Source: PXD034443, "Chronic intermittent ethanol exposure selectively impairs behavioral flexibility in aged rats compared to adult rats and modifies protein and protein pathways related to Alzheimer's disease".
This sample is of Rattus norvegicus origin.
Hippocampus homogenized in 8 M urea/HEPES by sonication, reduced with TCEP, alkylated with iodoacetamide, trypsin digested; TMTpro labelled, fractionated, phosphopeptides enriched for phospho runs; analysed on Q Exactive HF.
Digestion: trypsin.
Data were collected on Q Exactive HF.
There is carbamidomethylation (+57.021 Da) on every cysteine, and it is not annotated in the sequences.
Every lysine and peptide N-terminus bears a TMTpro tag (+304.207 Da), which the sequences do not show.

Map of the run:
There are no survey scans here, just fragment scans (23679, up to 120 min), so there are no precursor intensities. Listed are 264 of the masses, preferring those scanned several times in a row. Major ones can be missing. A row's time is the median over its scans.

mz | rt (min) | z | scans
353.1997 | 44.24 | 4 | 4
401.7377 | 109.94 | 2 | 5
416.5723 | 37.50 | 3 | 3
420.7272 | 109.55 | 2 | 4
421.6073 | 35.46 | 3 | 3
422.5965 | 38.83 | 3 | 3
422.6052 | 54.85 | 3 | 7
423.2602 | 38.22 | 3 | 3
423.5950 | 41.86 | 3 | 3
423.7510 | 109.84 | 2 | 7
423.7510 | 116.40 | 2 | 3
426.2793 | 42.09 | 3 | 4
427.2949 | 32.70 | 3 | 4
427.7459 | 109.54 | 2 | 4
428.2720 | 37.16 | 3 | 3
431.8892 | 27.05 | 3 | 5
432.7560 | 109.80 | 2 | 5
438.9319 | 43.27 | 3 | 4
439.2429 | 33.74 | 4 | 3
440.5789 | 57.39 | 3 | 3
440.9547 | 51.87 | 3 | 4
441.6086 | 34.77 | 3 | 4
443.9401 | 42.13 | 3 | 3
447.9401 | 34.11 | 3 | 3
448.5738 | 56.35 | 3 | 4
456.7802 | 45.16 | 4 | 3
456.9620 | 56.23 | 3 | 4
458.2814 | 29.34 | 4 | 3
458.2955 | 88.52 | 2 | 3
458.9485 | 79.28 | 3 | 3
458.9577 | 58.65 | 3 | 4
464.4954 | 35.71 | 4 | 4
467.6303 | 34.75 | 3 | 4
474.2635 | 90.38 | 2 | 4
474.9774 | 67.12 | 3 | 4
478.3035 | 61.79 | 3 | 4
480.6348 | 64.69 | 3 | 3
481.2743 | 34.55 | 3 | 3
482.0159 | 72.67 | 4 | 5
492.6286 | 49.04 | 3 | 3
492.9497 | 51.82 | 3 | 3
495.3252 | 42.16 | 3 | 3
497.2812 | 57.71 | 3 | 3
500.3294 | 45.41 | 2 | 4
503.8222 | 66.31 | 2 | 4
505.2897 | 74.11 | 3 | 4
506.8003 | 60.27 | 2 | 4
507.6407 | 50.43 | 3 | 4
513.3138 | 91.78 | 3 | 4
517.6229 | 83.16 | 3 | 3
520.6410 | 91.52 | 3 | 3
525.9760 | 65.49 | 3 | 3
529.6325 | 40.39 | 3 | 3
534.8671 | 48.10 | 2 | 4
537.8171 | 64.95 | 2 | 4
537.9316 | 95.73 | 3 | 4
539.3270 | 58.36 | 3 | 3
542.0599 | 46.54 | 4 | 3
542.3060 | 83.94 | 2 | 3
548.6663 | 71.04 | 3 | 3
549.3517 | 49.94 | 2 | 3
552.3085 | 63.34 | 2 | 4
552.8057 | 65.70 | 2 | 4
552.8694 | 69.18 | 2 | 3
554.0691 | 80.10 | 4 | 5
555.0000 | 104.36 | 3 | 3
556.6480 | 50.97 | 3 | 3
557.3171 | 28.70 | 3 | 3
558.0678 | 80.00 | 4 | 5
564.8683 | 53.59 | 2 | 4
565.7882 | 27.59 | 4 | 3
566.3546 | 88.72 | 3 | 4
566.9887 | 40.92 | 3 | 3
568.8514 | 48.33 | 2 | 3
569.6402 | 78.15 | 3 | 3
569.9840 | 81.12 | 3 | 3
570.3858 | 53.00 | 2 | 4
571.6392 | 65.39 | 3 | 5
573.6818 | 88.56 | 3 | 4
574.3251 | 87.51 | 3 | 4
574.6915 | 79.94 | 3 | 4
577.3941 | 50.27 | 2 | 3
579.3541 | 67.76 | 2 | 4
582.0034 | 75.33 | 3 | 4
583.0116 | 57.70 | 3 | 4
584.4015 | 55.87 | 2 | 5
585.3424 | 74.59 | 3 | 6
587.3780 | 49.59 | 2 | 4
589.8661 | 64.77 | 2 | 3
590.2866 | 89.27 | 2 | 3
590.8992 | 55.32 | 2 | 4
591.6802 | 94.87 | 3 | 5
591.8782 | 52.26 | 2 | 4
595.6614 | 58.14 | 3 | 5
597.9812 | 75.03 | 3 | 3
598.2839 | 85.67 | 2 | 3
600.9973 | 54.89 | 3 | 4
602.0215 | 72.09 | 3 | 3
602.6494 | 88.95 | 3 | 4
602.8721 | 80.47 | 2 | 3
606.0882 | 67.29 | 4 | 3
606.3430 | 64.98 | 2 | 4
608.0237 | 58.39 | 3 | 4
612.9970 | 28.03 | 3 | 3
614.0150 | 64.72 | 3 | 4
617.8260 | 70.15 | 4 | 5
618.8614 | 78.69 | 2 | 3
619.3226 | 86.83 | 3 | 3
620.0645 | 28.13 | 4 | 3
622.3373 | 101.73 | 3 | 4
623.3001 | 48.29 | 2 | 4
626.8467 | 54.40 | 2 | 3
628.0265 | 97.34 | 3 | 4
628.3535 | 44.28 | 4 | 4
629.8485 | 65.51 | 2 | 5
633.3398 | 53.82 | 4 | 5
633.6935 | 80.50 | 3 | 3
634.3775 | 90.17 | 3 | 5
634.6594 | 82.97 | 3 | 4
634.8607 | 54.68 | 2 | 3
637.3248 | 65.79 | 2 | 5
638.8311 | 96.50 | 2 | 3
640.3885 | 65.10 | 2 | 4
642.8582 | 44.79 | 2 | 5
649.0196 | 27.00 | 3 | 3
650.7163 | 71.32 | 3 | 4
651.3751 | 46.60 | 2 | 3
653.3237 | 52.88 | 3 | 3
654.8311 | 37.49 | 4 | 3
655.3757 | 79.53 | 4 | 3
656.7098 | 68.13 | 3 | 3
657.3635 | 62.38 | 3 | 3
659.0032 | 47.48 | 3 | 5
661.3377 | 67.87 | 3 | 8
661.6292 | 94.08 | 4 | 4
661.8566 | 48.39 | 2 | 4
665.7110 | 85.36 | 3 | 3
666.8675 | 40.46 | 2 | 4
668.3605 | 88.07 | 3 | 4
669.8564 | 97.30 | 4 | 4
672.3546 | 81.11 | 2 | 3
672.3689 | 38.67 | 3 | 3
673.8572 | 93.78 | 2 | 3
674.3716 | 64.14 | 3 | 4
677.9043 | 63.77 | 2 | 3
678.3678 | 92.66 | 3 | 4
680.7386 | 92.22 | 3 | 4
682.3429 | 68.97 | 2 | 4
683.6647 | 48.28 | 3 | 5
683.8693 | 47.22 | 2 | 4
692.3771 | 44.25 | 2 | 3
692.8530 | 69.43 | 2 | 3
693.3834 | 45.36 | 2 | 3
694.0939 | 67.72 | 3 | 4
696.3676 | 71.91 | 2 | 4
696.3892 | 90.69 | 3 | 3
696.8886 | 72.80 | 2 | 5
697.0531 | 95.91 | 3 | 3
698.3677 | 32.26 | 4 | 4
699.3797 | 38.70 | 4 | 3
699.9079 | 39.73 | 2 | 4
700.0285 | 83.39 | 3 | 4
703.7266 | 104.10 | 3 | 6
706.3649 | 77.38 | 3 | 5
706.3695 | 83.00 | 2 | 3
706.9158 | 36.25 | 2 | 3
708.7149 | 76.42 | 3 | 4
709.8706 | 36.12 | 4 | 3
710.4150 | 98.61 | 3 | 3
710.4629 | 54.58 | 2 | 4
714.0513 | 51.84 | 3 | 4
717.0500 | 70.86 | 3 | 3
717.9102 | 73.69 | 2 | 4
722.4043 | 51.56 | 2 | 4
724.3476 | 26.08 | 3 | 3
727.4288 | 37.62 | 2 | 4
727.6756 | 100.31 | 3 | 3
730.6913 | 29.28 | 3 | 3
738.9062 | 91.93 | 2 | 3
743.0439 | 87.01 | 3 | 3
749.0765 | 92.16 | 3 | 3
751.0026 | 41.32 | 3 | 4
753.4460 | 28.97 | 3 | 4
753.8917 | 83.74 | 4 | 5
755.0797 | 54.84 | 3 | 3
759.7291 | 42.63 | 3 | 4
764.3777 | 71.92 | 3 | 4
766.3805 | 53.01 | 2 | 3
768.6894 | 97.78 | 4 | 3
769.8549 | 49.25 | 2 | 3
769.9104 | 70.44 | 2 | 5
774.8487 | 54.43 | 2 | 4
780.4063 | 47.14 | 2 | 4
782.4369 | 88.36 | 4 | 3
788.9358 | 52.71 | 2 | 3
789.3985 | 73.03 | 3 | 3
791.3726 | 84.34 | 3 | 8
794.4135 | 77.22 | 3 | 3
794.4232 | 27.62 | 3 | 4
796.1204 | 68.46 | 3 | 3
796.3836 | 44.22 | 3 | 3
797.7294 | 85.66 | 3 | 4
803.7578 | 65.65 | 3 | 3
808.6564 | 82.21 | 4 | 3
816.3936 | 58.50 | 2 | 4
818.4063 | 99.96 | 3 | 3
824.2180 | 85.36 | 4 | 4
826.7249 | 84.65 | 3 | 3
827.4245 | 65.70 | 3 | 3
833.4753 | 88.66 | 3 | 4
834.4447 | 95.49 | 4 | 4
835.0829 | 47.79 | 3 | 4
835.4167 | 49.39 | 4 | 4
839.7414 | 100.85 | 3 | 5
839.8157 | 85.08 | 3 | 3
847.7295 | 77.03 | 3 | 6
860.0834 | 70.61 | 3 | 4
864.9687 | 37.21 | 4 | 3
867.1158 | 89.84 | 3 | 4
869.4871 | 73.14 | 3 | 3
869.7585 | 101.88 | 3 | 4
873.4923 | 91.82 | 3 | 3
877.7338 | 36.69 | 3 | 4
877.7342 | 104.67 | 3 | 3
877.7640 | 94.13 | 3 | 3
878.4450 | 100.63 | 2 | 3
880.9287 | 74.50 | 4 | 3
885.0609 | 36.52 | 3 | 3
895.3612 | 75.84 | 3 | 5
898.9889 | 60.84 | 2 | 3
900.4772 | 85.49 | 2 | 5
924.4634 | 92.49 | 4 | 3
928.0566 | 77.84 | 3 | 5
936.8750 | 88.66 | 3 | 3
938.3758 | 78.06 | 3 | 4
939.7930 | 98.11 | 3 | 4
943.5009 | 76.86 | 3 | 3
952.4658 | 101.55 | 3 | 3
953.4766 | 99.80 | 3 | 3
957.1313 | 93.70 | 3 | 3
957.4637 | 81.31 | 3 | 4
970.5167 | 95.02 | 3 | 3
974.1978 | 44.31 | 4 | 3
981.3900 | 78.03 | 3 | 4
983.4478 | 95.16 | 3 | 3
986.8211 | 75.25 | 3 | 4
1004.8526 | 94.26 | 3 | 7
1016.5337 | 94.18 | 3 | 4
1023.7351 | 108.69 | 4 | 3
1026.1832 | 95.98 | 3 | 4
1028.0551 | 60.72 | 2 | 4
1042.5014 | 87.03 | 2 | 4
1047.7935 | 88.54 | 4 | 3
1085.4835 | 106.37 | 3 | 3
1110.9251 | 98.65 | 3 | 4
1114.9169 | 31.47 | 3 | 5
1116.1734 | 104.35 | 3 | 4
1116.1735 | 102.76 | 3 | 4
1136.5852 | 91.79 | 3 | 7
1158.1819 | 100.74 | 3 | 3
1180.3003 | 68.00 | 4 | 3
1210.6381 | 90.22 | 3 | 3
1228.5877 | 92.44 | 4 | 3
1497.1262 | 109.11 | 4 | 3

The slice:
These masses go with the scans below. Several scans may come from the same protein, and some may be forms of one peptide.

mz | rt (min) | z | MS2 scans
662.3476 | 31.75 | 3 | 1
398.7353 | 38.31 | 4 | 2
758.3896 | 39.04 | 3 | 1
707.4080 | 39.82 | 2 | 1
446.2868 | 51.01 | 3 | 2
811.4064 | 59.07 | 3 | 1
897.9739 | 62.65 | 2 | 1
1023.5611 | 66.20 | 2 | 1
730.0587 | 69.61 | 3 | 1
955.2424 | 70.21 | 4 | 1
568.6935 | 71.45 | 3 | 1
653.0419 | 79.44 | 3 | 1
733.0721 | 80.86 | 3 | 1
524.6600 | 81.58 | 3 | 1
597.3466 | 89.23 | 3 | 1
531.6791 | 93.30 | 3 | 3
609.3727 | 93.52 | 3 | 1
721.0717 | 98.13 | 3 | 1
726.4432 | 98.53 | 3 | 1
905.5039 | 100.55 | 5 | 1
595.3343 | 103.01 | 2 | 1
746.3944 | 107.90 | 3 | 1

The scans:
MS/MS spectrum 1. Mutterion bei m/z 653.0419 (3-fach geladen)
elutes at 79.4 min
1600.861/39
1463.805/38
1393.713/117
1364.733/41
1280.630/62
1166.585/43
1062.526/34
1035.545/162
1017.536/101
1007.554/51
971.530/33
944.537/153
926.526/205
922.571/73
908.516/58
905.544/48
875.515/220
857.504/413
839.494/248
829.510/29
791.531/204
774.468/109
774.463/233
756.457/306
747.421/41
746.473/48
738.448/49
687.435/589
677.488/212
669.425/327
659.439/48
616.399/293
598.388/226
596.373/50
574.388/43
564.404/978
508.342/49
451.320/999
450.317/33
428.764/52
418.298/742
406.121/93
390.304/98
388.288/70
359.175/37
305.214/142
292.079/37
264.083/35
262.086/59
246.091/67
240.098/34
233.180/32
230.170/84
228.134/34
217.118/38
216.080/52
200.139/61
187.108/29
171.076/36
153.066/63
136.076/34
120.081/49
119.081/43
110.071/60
ID: LPTASTCMNLLK
Conf.: almost certain
Source protein: Ubiquitin-protein ligase E3C (Ube3c, D3ZHB7)
Peak identities: 200.139: int(NL-CO); 228.134: int(NL); 246.091: int(MN); 262.086: int(TC); 264.083: int(CM-CO); 292.079: int(CM); 305.214: whole tag; 359.175: int(MNL); 390.304: a1; 406.121: int(CMN); 418.298: b1; 451.320: y1; 564.404: y2; 598.388: b3-H2O; 616.399: b3; 659.439: a4; 669.425: b4-H2O; 677.488: y3; 687.435: b4; 746.473: a5; 756.457: b5-H2O; 774.468: b5; 791.531: y4; 857.504: b6-H2O; 875.515: b6; 905.544: y5-NH3; 922.571: y5; 1007.554: a7; 1017.536: b7-H2O; 1035.545: b7; 1166.585: b8; 1280.630: b9; 1393.713: b10

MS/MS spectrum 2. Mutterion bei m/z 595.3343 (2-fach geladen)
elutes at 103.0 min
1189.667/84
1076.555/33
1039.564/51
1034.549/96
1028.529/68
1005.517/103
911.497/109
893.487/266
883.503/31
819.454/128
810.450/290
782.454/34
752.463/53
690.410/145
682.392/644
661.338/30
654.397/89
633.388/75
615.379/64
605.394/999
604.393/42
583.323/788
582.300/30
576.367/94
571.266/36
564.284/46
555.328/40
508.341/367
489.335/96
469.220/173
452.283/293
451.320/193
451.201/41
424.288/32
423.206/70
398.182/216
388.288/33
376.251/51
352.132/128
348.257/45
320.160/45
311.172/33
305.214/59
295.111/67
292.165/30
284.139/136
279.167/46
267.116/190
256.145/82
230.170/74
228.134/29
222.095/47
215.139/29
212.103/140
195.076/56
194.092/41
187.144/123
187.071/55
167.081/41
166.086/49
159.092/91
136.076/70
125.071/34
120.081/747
ID: FMVQTIF
Conf.: almost certain
Source protein: Vesicle-associated membrane protein-associated protein A (Vapa, Q9Z270)
Peak identities: 120.081: immonium F; 166.086: y1; 279.167: y2; 305.214: whole tag; 424.288: a1; 452.283: b1; 555.328: a2; 583.323: b2; 654.397: a3; 682.392: b3; 782.454: a4; 810.450: b4; 883.503: a5; 893.487: b5-H2O; 911.497: b5; 1189.667: p

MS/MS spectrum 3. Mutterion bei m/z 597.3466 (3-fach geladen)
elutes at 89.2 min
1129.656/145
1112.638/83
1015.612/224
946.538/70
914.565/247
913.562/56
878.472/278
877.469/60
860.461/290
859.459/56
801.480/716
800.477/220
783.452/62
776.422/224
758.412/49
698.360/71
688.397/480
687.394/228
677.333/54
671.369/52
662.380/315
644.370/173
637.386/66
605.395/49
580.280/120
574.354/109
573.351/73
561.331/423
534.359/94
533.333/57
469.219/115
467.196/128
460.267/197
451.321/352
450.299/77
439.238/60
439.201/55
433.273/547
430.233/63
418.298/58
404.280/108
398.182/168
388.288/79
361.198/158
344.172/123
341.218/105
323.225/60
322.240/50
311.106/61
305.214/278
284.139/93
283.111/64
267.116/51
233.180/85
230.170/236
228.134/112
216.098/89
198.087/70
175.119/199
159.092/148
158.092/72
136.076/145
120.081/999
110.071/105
ID: QQTNTLLNLVWR
Conf.: almost certain
Source protein: Ubiquitin-protein ligase E3C (Ube3c, D3ZHB7)
Peak identities: 158.092: y1-NH3; 159.092: immonium W; 175.119: y1; 305.214: whole tag; 341.218: int(LLN); 344.172: y2-NH3; 361.198: y2; 430.233: int(TNTL); 433.273: b1; 460.267: y3; 533.333: a2; 561.331: b2; 573.351: y4; 644.370: b3-H2O; 662.380: b3; 687.394: y5; 758.412: b4-H2O; 776.422: b4; 783.452: y6-NH3; 800.477: y6; 859.459: b5-H2O; 877.469: b5; 913.562: y7

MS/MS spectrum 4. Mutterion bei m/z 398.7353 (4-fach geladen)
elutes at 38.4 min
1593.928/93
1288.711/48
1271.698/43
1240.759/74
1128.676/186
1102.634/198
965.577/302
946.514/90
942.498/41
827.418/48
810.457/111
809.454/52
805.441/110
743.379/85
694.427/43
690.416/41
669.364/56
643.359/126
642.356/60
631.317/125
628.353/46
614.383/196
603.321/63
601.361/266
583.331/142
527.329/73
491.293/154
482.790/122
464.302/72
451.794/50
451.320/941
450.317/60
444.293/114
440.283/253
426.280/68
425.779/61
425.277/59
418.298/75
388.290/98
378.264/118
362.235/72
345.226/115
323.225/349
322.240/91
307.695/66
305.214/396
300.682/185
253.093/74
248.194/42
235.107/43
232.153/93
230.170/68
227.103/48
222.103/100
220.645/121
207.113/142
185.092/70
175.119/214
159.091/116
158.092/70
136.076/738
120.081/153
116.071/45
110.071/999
ID: no peptide assigned

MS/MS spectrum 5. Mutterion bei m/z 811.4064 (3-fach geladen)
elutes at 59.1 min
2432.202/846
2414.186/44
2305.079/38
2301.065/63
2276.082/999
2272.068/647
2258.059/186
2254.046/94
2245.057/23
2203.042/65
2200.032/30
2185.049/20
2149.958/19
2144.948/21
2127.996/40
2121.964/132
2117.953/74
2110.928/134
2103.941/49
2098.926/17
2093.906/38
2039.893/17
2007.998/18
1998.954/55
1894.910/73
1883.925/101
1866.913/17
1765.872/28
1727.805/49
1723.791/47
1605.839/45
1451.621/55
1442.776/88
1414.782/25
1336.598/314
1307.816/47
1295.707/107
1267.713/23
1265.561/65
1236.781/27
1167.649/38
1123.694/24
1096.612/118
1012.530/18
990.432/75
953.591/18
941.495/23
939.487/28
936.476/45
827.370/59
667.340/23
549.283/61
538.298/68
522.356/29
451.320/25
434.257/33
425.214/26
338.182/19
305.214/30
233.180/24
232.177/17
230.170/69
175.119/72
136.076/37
ID: EDKDAQFYCELSYR
Conf.: almost certain
Source protein: Cell surface glycoprotein MUC18 (Mcam, Q9EPF2)
Peak identities: 136.076: immonium Y; 175.119: y1; 305.214: whole tag; 338.182: y2; 425.214: y3; 434.257: b1; 538.298: y4; 549.283: b2; 667.340: y5; 827.370: y6; 953.591: a3; 990.432: y7; 1096.612: b4; 1167.649: b5; 1265.561: y9; 1267.713: a6; 1295.707: b6; 1336.598: y10; 1414.782: a7; 1442.776: b7; 1451.621: y11; 1605.839: b8; 1765.872: b9; 1866.913: y12-NH3; 1883.925: y12; 1894.910: b10; 1998.954: y13; 2007.998: b11; 2432.202: p

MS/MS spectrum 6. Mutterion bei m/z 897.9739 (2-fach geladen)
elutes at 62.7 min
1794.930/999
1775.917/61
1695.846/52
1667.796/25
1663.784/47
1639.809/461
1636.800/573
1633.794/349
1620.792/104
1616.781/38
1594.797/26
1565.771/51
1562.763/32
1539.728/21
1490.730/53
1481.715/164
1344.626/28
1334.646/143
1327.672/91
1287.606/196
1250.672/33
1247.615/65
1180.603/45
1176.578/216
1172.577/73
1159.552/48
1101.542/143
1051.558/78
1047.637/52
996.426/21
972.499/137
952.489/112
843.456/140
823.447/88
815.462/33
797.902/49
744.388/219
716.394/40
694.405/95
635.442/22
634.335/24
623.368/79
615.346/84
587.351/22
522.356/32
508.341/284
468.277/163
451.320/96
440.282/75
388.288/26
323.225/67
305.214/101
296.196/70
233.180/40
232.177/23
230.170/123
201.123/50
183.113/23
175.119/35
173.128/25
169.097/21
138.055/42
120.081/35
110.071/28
ID: YFEVEEADGK
Conf.: almost certain
Source protein: Oxygen-dependent coproporphyrinogen-III oxidase, mitochondrial (Cpox, Q3B7D0)
Peak identities: 120.081: immonium F; 305.214: whole tag; 440.282: a1; 451.320: y1; 468.277: b1; 508.341: y2; 587.351: a2; 615.346: b2; 623.368: y3; 694.405: y4; 716.394: a3; 744.388: b3; 815.462: a4; 823.447: y5; 843.456: b4; 952.489: y6; 972.499: b5; 1051.558: y7; 1101.542: b6; 1172.577: b7; 1180.603: y8; 1287.606: b8; 1327.672: y9; 1344.626: b9; 1794.930: p

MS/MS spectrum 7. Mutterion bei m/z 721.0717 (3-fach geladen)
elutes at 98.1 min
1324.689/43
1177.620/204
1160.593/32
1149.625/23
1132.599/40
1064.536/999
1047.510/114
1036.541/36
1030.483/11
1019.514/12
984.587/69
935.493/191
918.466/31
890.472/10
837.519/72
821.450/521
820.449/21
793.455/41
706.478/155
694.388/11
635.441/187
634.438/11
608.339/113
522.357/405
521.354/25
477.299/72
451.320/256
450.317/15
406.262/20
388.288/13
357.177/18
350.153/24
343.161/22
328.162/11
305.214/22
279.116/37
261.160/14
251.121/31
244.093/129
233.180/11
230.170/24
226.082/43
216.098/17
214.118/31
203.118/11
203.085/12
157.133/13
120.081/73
ID: TAMNVNEIFMAIAK
Conf.: almost certain
Source protein: a variant or close relative of Ras-related protein Rab-5A (Rab5a, M0RC99)
Peak identities: 120.081: immonium F; 203.085: int(AM); 214.118: int(NV); 216.098: int(NE-CO); 226.082: int(NE-H2O); 244.093: int(NE); 251.121: int(FM-CO); 261.160: int(IF); 279.116: int(FM); 305.214: whole tag; 328.162: int(NVN); 343.161: int(VNE); 350.153: int(FMA); 357.177: int(NEI); 406.262: b1; 451.320: y1; 477.299: b2; 522.357: y2; 608.339: b3; 635.441: y3; 706.478: y4; 793.455: a5; 821.450: b5; 837.519: y5; 918.466: b6-NH3; 935.493: b6; 984.587: y6; 1036.541: a7; 1047.510: b7-NH3; 1064.536: b7; 1149.625: a8; 1160.593: b8-NH3; 1177.620: b8; 1324.689: b9

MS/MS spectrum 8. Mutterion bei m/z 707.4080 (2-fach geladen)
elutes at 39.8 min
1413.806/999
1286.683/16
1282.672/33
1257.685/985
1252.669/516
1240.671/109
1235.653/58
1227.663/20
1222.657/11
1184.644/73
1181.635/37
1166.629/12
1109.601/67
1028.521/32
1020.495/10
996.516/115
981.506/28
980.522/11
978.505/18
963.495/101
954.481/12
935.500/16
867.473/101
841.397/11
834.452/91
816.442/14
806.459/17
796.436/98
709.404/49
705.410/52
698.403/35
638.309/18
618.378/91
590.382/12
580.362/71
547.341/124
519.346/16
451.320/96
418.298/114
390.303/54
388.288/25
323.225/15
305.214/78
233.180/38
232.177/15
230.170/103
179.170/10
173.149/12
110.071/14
ID: LEASEEK
Conf.: almost certain
Source protein: Histidine--tRNA ligase, cytoplasmic (Hars1, Q4QQV4)
Peak identities: 305.214: whole tag; 390.303: a1; 418.298: b1; 451.320: y1; 519.346: a2; 547.341: b2; 580.362: y2; 590.382: a3; 618.378: b3; 698.403: p-H2O 2+; 705.410: b4; 709.404: y3; 796.436: y4; 806.459: a5; 816.442: b5-H2O; 834.452: b5; 867.473: y5; 935.500: a6; 963.495: b6; 978.505: y6-H2O; 996.516: y6; 1413.806: p

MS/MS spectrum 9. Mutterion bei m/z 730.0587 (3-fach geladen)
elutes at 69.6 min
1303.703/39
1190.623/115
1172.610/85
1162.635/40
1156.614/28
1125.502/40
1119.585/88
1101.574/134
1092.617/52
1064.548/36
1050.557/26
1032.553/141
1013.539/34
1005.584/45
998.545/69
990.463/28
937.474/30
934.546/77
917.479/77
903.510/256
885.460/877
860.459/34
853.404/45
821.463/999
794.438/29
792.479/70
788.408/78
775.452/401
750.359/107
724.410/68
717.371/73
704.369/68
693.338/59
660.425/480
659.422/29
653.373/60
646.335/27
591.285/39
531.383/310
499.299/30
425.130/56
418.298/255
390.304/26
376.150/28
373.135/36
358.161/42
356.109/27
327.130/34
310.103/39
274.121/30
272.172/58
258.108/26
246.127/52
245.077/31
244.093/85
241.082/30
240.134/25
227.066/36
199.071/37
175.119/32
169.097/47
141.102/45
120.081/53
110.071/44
ID: ILEDQESALPAAM[Oxidation]VQPR
Conf.: almost certain
Source protein: 6-phosphogluconolactonase (Pgls, P85971)
Peak identities: 141.102: int(PA-CO); 169.097: int(PA); 175.119: y1; 227.066: int(ED-H2O); 240.134: int(PAA); 244.093: int(DQ); 245.077: int(ED); 258.108: int(QE); 272.172: y2; 358.161: int(LED); 373.135: int(EDQ); 390.304: a1; 418.298: b1; 499.299: y4; 531.383: b2; 646.335: y5; 653.373: y6-CH4SO; 660.425: b3; 717.371: y6; 724.410: y7-CH4SO; 775.452: b4; 788.408: y7; 821.463: y8-CH4SO; 885.460: y8; 903.510: b5; 934.546: y9-CH4SO; 998.545: y9; 1005.584: y10-CH4SO; 1032.553: b6; 1092.617: y11-CH4SO; 1101.574: b7-H2O; 1119.585: b7; 1156.614: y11; 1162.635: a8; 1172.610: b8-H2O; 1190.623: b8; 1303.703: b9
Probable co-eluting peptide: SDGEGPYDFGGVLTNSNR, charge 3, m/z 730.35; its peaks: 591.285: y5; 693.338: b4; 704.369: y6; 750.359: b5; 860.459: y8; 917.479: y9; 1064.548: y10; 1125.502: b8

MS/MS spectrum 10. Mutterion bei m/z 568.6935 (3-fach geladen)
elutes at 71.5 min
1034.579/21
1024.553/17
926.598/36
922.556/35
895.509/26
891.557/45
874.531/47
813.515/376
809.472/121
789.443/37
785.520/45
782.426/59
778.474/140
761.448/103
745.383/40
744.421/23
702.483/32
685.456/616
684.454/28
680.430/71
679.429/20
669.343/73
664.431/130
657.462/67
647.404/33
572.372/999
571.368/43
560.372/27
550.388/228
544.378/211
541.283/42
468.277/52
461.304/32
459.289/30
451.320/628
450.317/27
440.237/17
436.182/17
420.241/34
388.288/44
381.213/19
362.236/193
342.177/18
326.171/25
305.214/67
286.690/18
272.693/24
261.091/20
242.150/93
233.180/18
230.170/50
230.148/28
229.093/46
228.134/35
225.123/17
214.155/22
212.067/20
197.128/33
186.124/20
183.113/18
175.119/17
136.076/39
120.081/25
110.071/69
ID: GPILQLNNVK
Conf.: almost certain
Source protein: Cell surface glycoprotein MUC18 (Mcam, Q9EPF2)
Peak identities: 214.155: int(LQ-CO); 228.134: int(LN); 229.093: int(NN); 242.150: int(LQ); 305.214: whole tag; 342.177: int(LNN); 362.236: b1; 451.320: y1; 459.289: b2; 544.378: a3; 550.388: y2; 572.372: b3; 647.404: y3-NH3; 657.462: a4; 664.431: y3; 685.456: b4; 761.448: y4-NH3; 778.474: y4; 785.520: a5; 813.515: b5; 874.531: y5-NH3; 891.557: y5; 926.598: b6

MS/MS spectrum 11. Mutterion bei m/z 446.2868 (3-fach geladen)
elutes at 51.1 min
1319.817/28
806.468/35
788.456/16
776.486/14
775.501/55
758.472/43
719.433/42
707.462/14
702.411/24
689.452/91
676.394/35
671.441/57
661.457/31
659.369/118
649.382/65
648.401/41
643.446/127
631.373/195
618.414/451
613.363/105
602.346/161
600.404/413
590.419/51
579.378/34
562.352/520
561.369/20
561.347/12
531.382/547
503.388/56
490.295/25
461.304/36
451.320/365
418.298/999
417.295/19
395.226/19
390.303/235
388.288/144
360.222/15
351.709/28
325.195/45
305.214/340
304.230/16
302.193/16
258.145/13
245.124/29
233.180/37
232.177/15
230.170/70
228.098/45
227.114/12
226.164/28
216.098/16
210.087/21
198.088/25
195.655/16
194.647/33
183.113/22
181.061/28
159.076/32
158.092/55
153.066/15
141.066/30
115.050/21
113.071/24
ID: LLSAS[Dehydrated]QK
Conf.: highly likely
Source protein: Cytochrome c oxidase subunit 4 isoform 1, mitochondrial (Cox4i1, P10888)
Peak identities: 113.071: int(AS[Dehydrated]-CO); 141.066: int(AS[Dehydrated]); 159.076: int(SA); 198.088: int(S[Dehydrated]Q); 210.087: int(SAS[Dehydrated]-H2O); 226.164: y1 2+; 228.098: int(SAS[Dehydrated]); 305.214: whole tag; 351.709: y4-NH3 2+; 360.222: y4 2+; 390.303: a1; 395.226: y5-NH3 2+; 418.298: b1; 451.320: y1; 503.388: a2; 531.382: b2; 561.369: y2-H2O; 562.352: y2-NH3; 579.378: y2; 590.419: a3; 600.404: b3-H2O; 618.414: b3; 631.373: y3-NH3; 648.401: y3; 661.457: a4; 671.441: b4-H2O; 689.452: b4; 702.411: y4-NH3; 719.433: y4; 758.472: b5; 788.456: y5-H2O; 806.468: y5

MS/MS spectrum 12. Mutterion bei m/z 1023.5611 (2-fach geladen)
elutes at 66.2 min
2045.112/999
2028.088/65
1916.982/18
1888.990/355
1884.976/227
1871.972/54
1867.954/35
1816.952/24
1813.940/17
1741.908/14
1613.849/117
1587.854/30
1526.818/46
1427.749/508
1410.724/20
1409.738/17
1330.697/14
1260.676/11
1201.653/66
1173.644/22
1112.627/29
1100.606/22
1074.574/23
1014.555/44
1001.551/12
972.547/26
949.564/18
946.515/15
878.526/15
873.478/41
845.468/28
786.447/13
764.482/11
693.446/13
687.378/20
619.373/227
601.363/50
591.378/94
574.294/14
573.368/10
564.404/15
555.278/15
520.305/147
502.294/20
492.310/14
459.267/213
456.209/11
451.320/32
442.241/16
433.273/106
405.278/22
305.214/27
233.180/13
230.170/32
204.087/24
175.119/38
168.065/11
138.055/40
ID: QSVPETQVSVLDNGLR
Conf.: almost certain
Source protein: Cytochrome b-c1 complex subunit 1, mitochondrial (Uqcrc1, Q68FY0)
Peak identities: 175.119: y1; 305.214: whole tag; 405.278: a1; 433.273: b1; 442.241: y4-NH3; 456.209: int(PETQ); 459.267: y4; 492.310: a2; 502.294: b2-H2O; 520.305: b2; 555.278: int(PETQV); 574.294: y5; 591.378: a3; 601.363: b3-H2O; 619.373: b3; 687.378: y6; 786.447: y7; 845.468: b5; 873.478: y8; 946.515: b6; 972.547: y9; 1014.555: p-H2O 2+; 1074.574: b7; 1100.606: y10; 1173.644: b8; 1201.653: y11; 1260.676: b9; 1330.697: y12; 1409.738: y13-H2O; 1410.724: y13-NH3; 1427.749: y13; 1526.818: y14; 1587.854: b12; 1613.849: y15

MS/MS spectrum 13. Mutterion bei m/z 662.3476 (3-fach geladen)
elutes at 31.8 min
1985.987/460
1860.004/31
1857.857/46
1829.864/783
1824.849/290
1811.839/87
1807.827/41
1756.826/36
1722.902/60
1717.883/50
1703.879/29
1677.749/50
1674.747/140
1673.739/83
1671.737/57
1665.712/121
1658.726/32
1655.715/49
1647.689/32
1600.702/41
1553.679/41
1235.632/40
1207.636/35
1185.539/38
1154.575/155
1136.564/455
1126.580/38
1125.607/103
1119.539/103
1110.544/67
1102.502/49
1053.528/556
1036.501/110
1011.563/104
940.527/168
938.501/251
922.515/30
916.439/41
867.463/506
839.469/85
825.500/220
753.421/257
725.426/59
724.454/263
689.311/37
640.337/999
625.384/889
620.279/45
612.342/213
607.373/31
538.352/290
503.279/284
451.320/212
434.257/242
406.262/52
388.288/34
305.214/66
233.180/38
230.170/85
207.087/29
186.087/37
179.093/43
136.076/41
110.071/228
ID: ECH[Oxidation]LNADTVSSK
Conf.: more likely than not
Source protein: AP-2 complex subunit beta (Ap2b1, P62944), if the peptide is right
Peak identities: 110.071: immonium H; 305.214: whole tag; 406.262: a1; 434.257: b1; 451.320: y1; 538.352: y2; 607.373: y3-H2O; 625.384: y3; 724.454: y4; 825.500: y5; 922.515: y6-H2O; 940.527: y6; 1011.563: y7; 1125.607: y8

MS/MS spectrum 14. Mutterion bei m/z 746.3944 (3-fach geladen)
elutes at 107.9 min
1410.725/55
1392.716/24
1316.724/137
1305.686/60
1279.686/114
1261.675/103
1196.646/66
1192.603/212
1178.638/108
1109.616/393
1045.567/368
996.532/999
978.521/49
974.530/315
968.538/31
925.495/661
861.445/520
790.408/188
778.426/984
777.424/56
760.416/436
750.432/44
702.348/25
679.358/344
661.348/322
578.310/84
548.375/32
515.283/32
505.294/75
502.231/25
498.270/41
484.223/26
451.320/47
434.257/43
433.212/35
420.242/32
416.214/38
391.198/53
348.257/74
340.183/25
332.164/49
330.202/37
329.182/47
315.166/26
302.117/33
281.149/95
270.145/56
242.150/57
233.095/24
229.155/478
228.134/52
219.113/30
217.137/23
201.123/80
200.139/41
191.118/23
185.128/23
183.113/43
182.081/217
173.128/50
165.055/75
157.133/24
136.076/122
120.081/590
ID: DSATVFALSTMISSIQVY
Conf.: almost certain
Source protein: Atlastin-1 (Atl1, Q6PST4)
Peak identities: 120.081: immonium F; 136.076: immonium Y; 157.133: int(AL-CO); 173.128: int(TV-CO); 182.081: y1; 183.113: int(TV-H2O); 185.128: int(AL); 191.118: int(FA-CO); 200.139: int(QV-CO); 201.123: int(TV); 219.113: int(FA); 228.134: int(QV); 233.095: int(TM); 242.150: int(IQ); 281.149: y2; 329.182: int(SIQ); 332.164: int(MIS); 391.198: y3-H2O; 416.214: int(SSIQ); 420.242: b1; 433.212: int(LSTM); 578.310: b3; 661.348: b4-H2O; 679.358: b4; 750.432: a5; 760.416: b5-H2O; 778.426: b5; 925.495: b6; 968.538: a7; 978.521: b7-H2O; 996.532: b7; 1109.616: b8; 1178.638: b9-H2O; 1196.646: b9; 1279.686: b10-H2O; 1410.725: b11-H2O

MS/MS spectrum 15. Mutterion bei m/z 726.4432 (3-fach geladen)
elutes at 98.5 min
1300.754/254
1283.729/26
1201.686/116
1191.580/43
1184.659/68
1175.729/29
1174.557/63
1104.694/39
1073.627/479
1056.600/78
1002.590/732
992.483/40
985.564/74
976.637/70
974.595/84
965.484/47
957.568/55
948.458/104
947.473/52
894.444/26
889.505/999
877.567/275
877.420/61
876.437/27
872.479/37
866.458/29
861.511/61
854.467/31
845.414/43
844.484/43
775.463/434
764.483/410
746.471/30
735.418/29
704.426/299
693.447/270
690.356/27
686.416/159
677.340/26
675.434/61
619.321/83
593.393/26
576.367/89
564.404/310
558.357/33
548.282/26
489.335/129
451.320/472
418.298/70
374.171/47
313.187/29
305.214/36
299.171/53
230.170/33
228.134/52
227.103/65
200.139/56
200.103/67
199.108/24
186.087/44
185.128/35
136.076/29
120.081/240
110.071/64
ID: LASQANIAQVLAELK
Conf.: almost certain
Source protein: AP-2 complex subunit beta (Ap2b1, P62944) (or a close relative)
Peak identities: 185.128: int(IA); 186.087: int(AN); 200.103: int(QA); 200.139: int(NI-CO); 228.134: int(NI); 299.171: int(ANI); 305.214: whole tag; 313.187: int(IAQ); 418.298: b1; 451.320: y1; 489.335: b2; 558.357: b3-H2O; 564.404: y2; 576.367: b3; 675.434: y3-H2O; 686.416: b4-H2O; 693.447: y3; 704.426: b4; 746.471: y4-H2O; 764.483: y4; 775.463: b5; 861.511: a6; 872.479: b6-NH3; 877.567: y5; 889.505: b6; 974.595: a7; 976.637: y6; 985.564: b7-NH3; 1002.590: b7; 1056.600: b8-NH3; 1073.627: b8; 1104.694: y7; 1175.729: y8; 1184.659: b9-NH3; 1201.686: b9; 1283.729: b10-NH3; 1300.754: b10

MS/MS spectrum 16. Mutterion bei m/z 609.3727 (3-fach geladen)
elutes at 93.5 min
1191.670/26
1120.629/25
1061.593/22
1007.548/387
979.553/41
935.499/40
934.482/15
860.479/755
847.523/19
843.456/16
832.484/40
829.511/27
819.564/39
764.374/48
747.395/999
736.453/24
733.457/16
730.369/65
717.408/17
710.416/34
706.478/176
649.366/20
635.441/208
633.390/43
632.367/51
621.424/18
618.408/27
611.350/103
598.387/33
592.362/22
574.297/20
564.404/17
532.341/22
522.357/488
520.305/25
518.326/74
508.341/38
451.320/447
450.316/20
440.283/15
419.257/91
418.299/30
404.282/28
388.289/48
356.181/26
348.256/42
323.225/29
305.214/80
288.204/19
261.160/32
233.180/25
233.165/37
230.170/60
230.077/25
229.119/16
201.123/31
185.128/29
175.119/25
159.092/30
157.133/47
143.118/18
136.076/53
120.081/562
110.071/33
ID: NVNDLFLAIAK
Conf.: almost certain
Source protein: a variant or close relative of Ras-related protein Rab-5A (Rab5a, M0RC99)
Peak identities: 120.081: immonium F; 157.133: int(LA-CO); 185.128: int(LA); 201.123: int(DL-CO); 229.119: int(DL); 230.077: int(ND); 233.165: int(LF-CO); 261.160: int(LF); 305.214: whole tag; 419.257: b1; 451.320: y1; 518.326: b2; 522.357: y2; 618.408: y3-NH3; 632.367: b3; 635.441: y3; 706.478: y4; 730.369: b4-NH3; 747.395: b4; 819.564: y5; 832.484: a5; 843.456: b5-NH3; 860.479: b5; 979.553: a6; 1007.548: b6; 1120.629: b7; 1191.670: b8

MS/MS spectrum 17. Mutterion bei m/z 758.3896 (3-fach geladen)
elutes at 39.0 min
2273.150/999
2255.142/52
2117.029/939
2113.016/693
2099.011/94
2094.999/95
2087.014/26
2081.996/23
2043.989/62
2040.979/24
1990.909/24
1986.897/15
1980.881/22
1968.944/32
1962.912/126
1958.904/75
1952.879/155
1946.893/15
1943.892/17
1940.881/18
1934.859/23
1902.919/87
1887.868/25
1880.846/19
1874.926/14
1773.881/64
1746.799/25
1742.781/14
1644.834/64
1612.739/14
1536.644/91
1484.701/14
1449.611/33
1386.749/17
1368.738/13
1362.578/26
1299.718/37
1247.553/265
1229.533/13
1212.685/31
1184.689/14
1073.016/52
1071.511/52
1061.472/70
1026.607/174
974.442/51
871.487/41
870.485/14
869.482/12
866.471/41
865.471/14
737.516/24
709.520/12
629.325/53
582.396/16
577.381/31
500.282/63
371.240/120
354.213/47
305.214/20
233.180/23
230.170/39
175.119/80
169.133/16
ID: KSSDWSSEEEEPVR
Conf.: almost certain
Source protein: Atlastin-1 (Atl1, Q6PST4)
Peak identities: 175.119: y1; 305.214: whole tag; 354.213: y3-NH3; 371.240: y3; 500.282: y4; 629.325: y5; 709.520: a1; 737.516: b1; 974.442: y8; 1026.607: b4; 1061.472: y9; 1184.689: a5; 1212.685: b5; 1229.533: y10-H2O; 1247.553: y10; 1299.718: b6; 1362.578: y11; 1368.738: b7-H2O; 1386.749: b7; 1449.611: y12; 1536.644: y13; 1644.834: b9; 1773.881: b10; 1874.926: a11; 1902.919: b11; 2081.996: b13-NH3; 2273.150: p

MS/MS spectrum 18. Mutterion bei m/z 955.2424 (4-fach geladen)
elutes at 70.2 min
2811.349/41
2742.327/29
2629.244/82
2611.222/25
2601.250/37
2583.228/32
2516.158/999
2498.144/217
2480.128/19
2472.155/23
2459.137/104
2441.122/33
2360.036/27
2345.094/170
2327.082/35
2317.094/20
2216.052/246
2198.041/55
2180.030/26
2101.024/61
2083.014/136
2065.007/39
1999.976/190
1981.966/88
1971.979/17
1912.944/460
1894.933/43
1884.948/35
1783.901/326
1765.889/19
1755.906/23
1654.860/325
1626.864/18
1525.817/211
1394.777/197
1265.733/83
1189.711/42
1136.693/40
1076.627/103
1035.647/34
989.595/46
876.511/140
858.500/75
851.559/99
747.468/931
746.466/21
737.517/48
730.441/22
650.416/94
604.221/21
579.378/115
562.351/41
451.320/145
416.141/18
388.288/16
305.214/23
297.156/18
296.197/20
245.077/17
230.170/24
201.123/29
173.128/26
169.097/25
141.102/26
ID: KNPSTEEMEEESTDENGLLSLEPAQK
Conf.: almost certain
Source protein: Cell surface glycoprotein MUC18 (Mcam, Q9EPF2)
Peak identities: 141.102: int(PA-CO); 169.097: int(PA); 173.128: int(LS-CO); 201.123: int(LS); 245.077: int(DE); 297.156: int(PAQ); 305.214: whole tag; 416.141: int(DENG); 451.320: y1; 562.351: y2-NH3; 579.378: y2; 650.416: y3; 730.441: y4-NH3; 737.517: b1; 747.468: y4; 851.559: b2; 858.500: y5-H2O; 876.511: y5; 989.595: y6; 1035.647: b4; 1076.627: y7; 1136.693: b5; 1189.711: y8; 1265.733: b6; 1394.777: b7; 1525.817: b8; 1626.864: a9; 1654.860: b9; 1755.906: a10; 1765.889: b10-H2O; 1783.901: b10; 1884.948: a11; 1894.933: b11-H2O; 1912.944: b11; 1971.979: a12; 1981.966: b12-H2O; 1999.976: b12; 2083.014: b13-H2O; 2101.024: b13; 2198.041: b14-H2O; 2216.052: b14; 2317.094: a15; 2327.082: b15-H2O; 2345.094: b15; 2441.122: b16-H2O; 2459.137: b16; 2498.144: b17-H2O; 2516.158: b17; 2601.250: a18; 2611.222: b18-H2O; 2629.244: b18; 2742.327: b19; 2811.349: b20-H2O

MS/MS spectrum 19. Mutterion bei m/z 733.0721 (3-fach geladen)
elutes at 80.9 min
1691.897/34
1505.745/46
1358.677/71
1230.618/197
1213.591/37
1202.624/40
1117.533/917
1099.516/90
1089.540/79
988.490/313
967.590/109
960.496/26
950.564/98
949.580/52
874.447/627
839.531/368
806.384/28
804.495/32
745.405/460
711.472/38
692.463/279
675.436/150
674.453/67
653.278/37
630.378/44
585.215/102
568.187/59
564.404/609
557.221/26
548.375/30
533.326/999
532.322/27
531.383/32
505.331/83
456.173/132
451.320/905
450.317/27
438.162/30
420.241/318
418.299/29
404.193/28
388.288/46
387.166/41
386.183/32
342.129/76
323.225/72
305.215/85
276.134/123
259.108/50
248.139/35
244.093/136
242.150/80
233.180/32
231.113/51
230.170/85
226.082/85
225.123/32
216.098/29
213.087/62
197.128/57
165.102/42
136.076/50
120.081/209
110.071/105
ID: DIPN[Deamidated]ENELQFQIK
Conf.: almost certain
Source protein: AP-2 complex subunit beta (Ap2b1, P62944)
Peak identities: 120.081: immonium F; 213.087: int(PN[Deamidated]); 216.098: int(EN-CO); 226.082: int(EN-H2O); 242.150: int(LQ); 244.093: int(EN); 248.139: int(QF-CO); 276.134: int(QF); 305.215: whole tag; 342.129: int(PN[Deamidated]E); 404.193: int(QFQ); 420.241: b1; 451.320: y1; 456.173: int(PN[Deamidated]EN); 505.331: a2; 532.322: y6-NH3 2+; 533.326: b2; 564.404: y2; 585.215: int(PN[Deamidated]ENE); 630.378: b3; 674.453: y3-H2O; 675.436: y3-NH3; 692.463: y3; 745.405: b4; 839.531: y4; 874.447: b5; 950.564: y5-NH3; 960.496: a6; 967.590: y5; 988.490: b6; 1089.540: a7; 1099.516: b7-H2O; 1117.533: b7; 1202.624: a8; 1213.591: b8-NH3; 1230.618: b8; 1358.677: b9; 1505.745: b10

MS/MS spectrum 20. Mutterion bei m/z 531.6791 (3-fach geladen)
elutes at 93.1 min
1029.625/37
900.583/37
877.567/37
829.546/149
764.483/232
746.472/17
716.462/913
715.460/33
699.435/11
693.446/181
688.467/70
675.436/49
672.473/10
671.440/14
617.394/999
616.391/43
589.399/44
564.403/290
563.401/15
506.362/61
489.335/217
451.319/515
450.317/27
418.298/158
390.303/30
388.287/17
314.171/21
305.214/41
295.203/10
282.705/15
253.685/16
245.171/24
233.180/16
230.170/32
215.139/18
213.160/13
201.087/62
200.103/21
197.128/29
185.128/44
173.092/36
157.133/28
Compared with scan 15, this peptide measures about 584.29 Da lighter. The peaks in common include scan 15's b1, b2, y1, y2, y3, y4 and y5. Moved by the same mass: scan 15's b9 to 617.394 (b3 here), b10 to 716.462 (b4 here).
ID: IAQVLAELK
Conf.: almost certain
Source protein: AP-2 complex subunit beta (Ap2b1, P62944) (or a close relative)
Peak identities: 157.133: int(LA-CO); 173.092: int(AE-CO); 185.128: int(LA); 200.103: int(AQ); 201.087: int(AE); 213.160: int(VL); 282.705: y2 2+; 305.214: whole tag; 314.171: int(LAE); 390.303: a1; 418.298: b1; 451.319: y1; 489.335: b2; 564.403: y2; 589.399: a3; 617.394: b3; 675.436: y3-H2O; 688.467: a4; 693.446: y3; 699.435: b4-NH3; 716.462: b4; 746.472: y4-H2O; 764.483: y4; 829.546: b5; 877.567: y5; 900.583: b6; 1029.625: b7

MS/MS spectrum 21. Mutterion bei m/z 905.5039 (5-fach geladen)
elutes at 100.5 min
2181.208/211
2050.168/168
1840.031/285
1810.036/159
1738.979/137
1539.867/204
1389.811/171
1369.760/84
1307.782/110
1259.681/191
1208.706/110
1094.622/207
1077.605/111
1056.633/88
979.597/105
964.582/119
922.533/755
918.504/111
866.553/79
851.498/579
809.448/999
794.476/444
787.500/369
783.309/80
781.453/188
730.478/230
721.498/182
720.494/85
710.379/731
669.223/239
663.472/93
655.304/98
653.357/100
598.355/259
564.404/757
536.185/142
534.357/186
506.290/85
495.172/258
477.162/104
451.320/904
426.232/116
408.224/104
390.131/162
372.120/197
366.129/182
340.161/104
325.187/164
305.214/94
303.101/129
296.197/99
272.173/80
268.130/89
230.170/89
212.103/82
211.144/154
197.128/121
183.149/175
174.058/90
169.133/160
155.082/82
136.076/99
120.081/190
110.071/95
ID: NSFGVIPSTPLAIHTPLMPNQSIDVSLPLNTLGPVM[Oxidation]K
Conf.: highly likely
Source protein: AP-2 complex subunit beta (Ap2b1, P62944)
Peak identities: 110.071: immonium H; 120.081: immonium F; 155.082: int(GP); 169.133: int(PV-CO); 183.149: int(IP-CO); 197.128: int(PV); 211.144: int(IP); 212.103: int(PN); 305.214: whole tag; 325.187: int(PLN); 340.161: int(PNQ); 426.232: int(PLNT); 451.320: y1; 506.290: b2; 534.357: y2-CH4SO; 598.355: y2; 653.357: b3; 655.304: int(PNQSID); 710.379: b4; 730.478: y4-CH4SO; 781.453: a5; 787.500: y5-CH4SO; 794.476: y4; 809.448: b5; 851.498: y5; 922.533: b6; 964.582: y6; 1389.811: y10; 1738.979: b14; 1840.031: b15; 2050.168: b17; 2181.208: b18

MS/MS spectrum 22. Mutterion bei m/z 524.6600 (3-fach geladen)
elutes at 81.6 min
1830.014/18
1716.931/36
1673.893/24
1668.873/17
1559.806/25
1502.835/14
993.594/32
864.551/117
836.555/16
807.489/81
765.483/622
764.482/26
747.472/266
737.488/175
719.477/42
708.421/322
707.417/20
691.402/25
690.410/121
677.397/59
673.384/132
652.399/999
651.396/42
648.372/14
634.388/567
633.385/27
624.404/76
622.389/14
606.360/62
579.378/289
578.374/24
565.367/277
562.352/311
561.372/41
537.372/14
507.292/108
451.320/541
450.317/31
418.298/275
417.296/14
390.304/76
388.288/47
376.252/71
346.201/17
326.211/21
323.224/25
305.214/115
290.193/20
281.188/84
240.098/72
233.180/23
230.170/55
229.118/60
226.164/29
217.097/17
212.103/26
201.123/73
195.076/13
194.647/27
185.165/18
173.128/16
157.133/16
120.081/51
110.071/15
ID: IFSIVEQK
Conf.: almost certain
Source protein: Histidine--tRNA ligase, cytoplasmic (Hars1, Q4QQV4)
Peak identities: 120.081: immonium F; 173.128: int(SI-CO); 201.123: int(SI); 226.164: y1 2+; 229.118: int(VE); 290.193: y2 2+; 305.214: whole tag; 346.201: y3-NH3 2+; 390.304: a1; 418.298: b1; 451.320: y1; 537.372: a2; 561.372: y2-H2O; 562.352: y2-NH3; 565.367: b2; 579.378: y2; 624.404: a3; 634.388: b3-H2O; 652.399: b3; 690.410: y3-H2O; 708.421: y3; 737.488: a4; 747.472: b4-H2O; 765.483: b4; 807.489: y4; 836.555: a5; 864.551: b5; 993.594: b6

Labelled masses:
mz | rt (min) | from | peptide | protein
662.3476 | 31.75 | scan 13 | ECH[Oxidation]LNADTVSSK (uncertain) | Ap2b1, if the peptide is right
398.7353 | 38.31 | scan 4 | unassigned | -
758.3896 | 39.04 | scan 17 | KSSDWSSEEEEPVR | Atl1
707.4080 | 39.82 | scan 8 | LEASEEK | Hars1
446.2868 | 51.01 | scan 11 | LLSAS[Dehydrated]QK | Cox4i1
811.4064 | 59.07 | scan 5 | EDKDAQFYCELSYR | Mcam
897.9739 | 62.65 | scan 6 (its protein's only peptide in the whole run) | YFEVEEADGK | Cpox (rests on one peptide)
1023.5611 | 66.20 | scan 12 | QSVPETQVSVLDNGLR | Uqcrc1
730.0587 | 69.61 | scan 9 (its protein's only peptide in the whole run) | ILEDQESALPAAM[Oxidation]VQPR | Pgls (rests on one peptide)
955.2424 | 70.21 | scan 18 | KNPSTEEMEEESTDENGLLSLEPAQK | Mcam
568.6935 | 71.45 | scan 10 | GPILQLNNVK | Mcam
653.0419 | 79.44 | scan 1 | LPTASTCMNLLK | Ube3c
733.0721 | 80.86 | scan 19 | DIPN[Deamidated]ENELQFQIK | Ap2b1
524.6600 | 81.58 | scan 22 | IFSIVEQK | Hars1
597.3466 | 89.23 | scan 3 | QQTNTLLNLVWR | Ube3c
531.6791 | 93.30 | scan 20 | IAQVLAELK | Ap2b1 (or a close relative)
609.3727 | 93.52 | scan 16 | NVNDLFLAIAK | a variant or close relative of Rab5a
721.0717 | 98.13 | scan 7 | TAMNVNEIFMAIAK | a variant or close relative of Rab5a
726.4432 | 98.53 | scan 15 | LASQANIAQVLAELK | Ap2b1 (or a close relative)
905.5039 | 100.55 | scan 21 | NSFGVIPSTPLAIHTPLMPNQSIDVSLPLNTLGPVM[Oxidation]K | Ap2b1
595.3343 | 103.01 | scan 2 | FMVQTIF | Vapa
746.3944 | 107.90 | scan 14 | DSATVFALSTMISSIQVY | Atl1

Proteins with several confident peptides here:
- Scans 1 and 3: 2 peptides of Ubiquitin-protein ligase E3C (Ube3c, D3ZHB7). These scans cover residues 403-414 and 1045-1056 of its 1083 residues.
- Scans 5, 10 and 18: 3 peptides of Cell surface glycoprotein MUC18 (Mcam, Q9EPF2). These scans cover residues 217-230, 289-314 and 391-400 of its 648 residues.
- Scans 7 and 16: 2 peptides of Ras-related protein Rab-5A (Rab5a, M0RC99) or of its close relatives.
- Scans 8 and 22: 2 peptides of Histidine--tRNA ligase, cytoplasmic (Hars1, Q4QQV4). These scans cover residues 389-403 of its 508 residues.
- Scans 14 and 17: 2 peptides of Atlastin-1 (Atl1, Q6PST4). These scans cover residues 17-30 and 159-176 of its 558 residues.
- Scans 15, 19, 20 and 21: 4 peptides of AP-2 complex subunit beta (Ap2b1, P62944). These scans cover residues 345-359, 760-796 and 843-855 of its 937 residues. 2 of the peptides could also come from a close relative. Scan 13 may belong here too.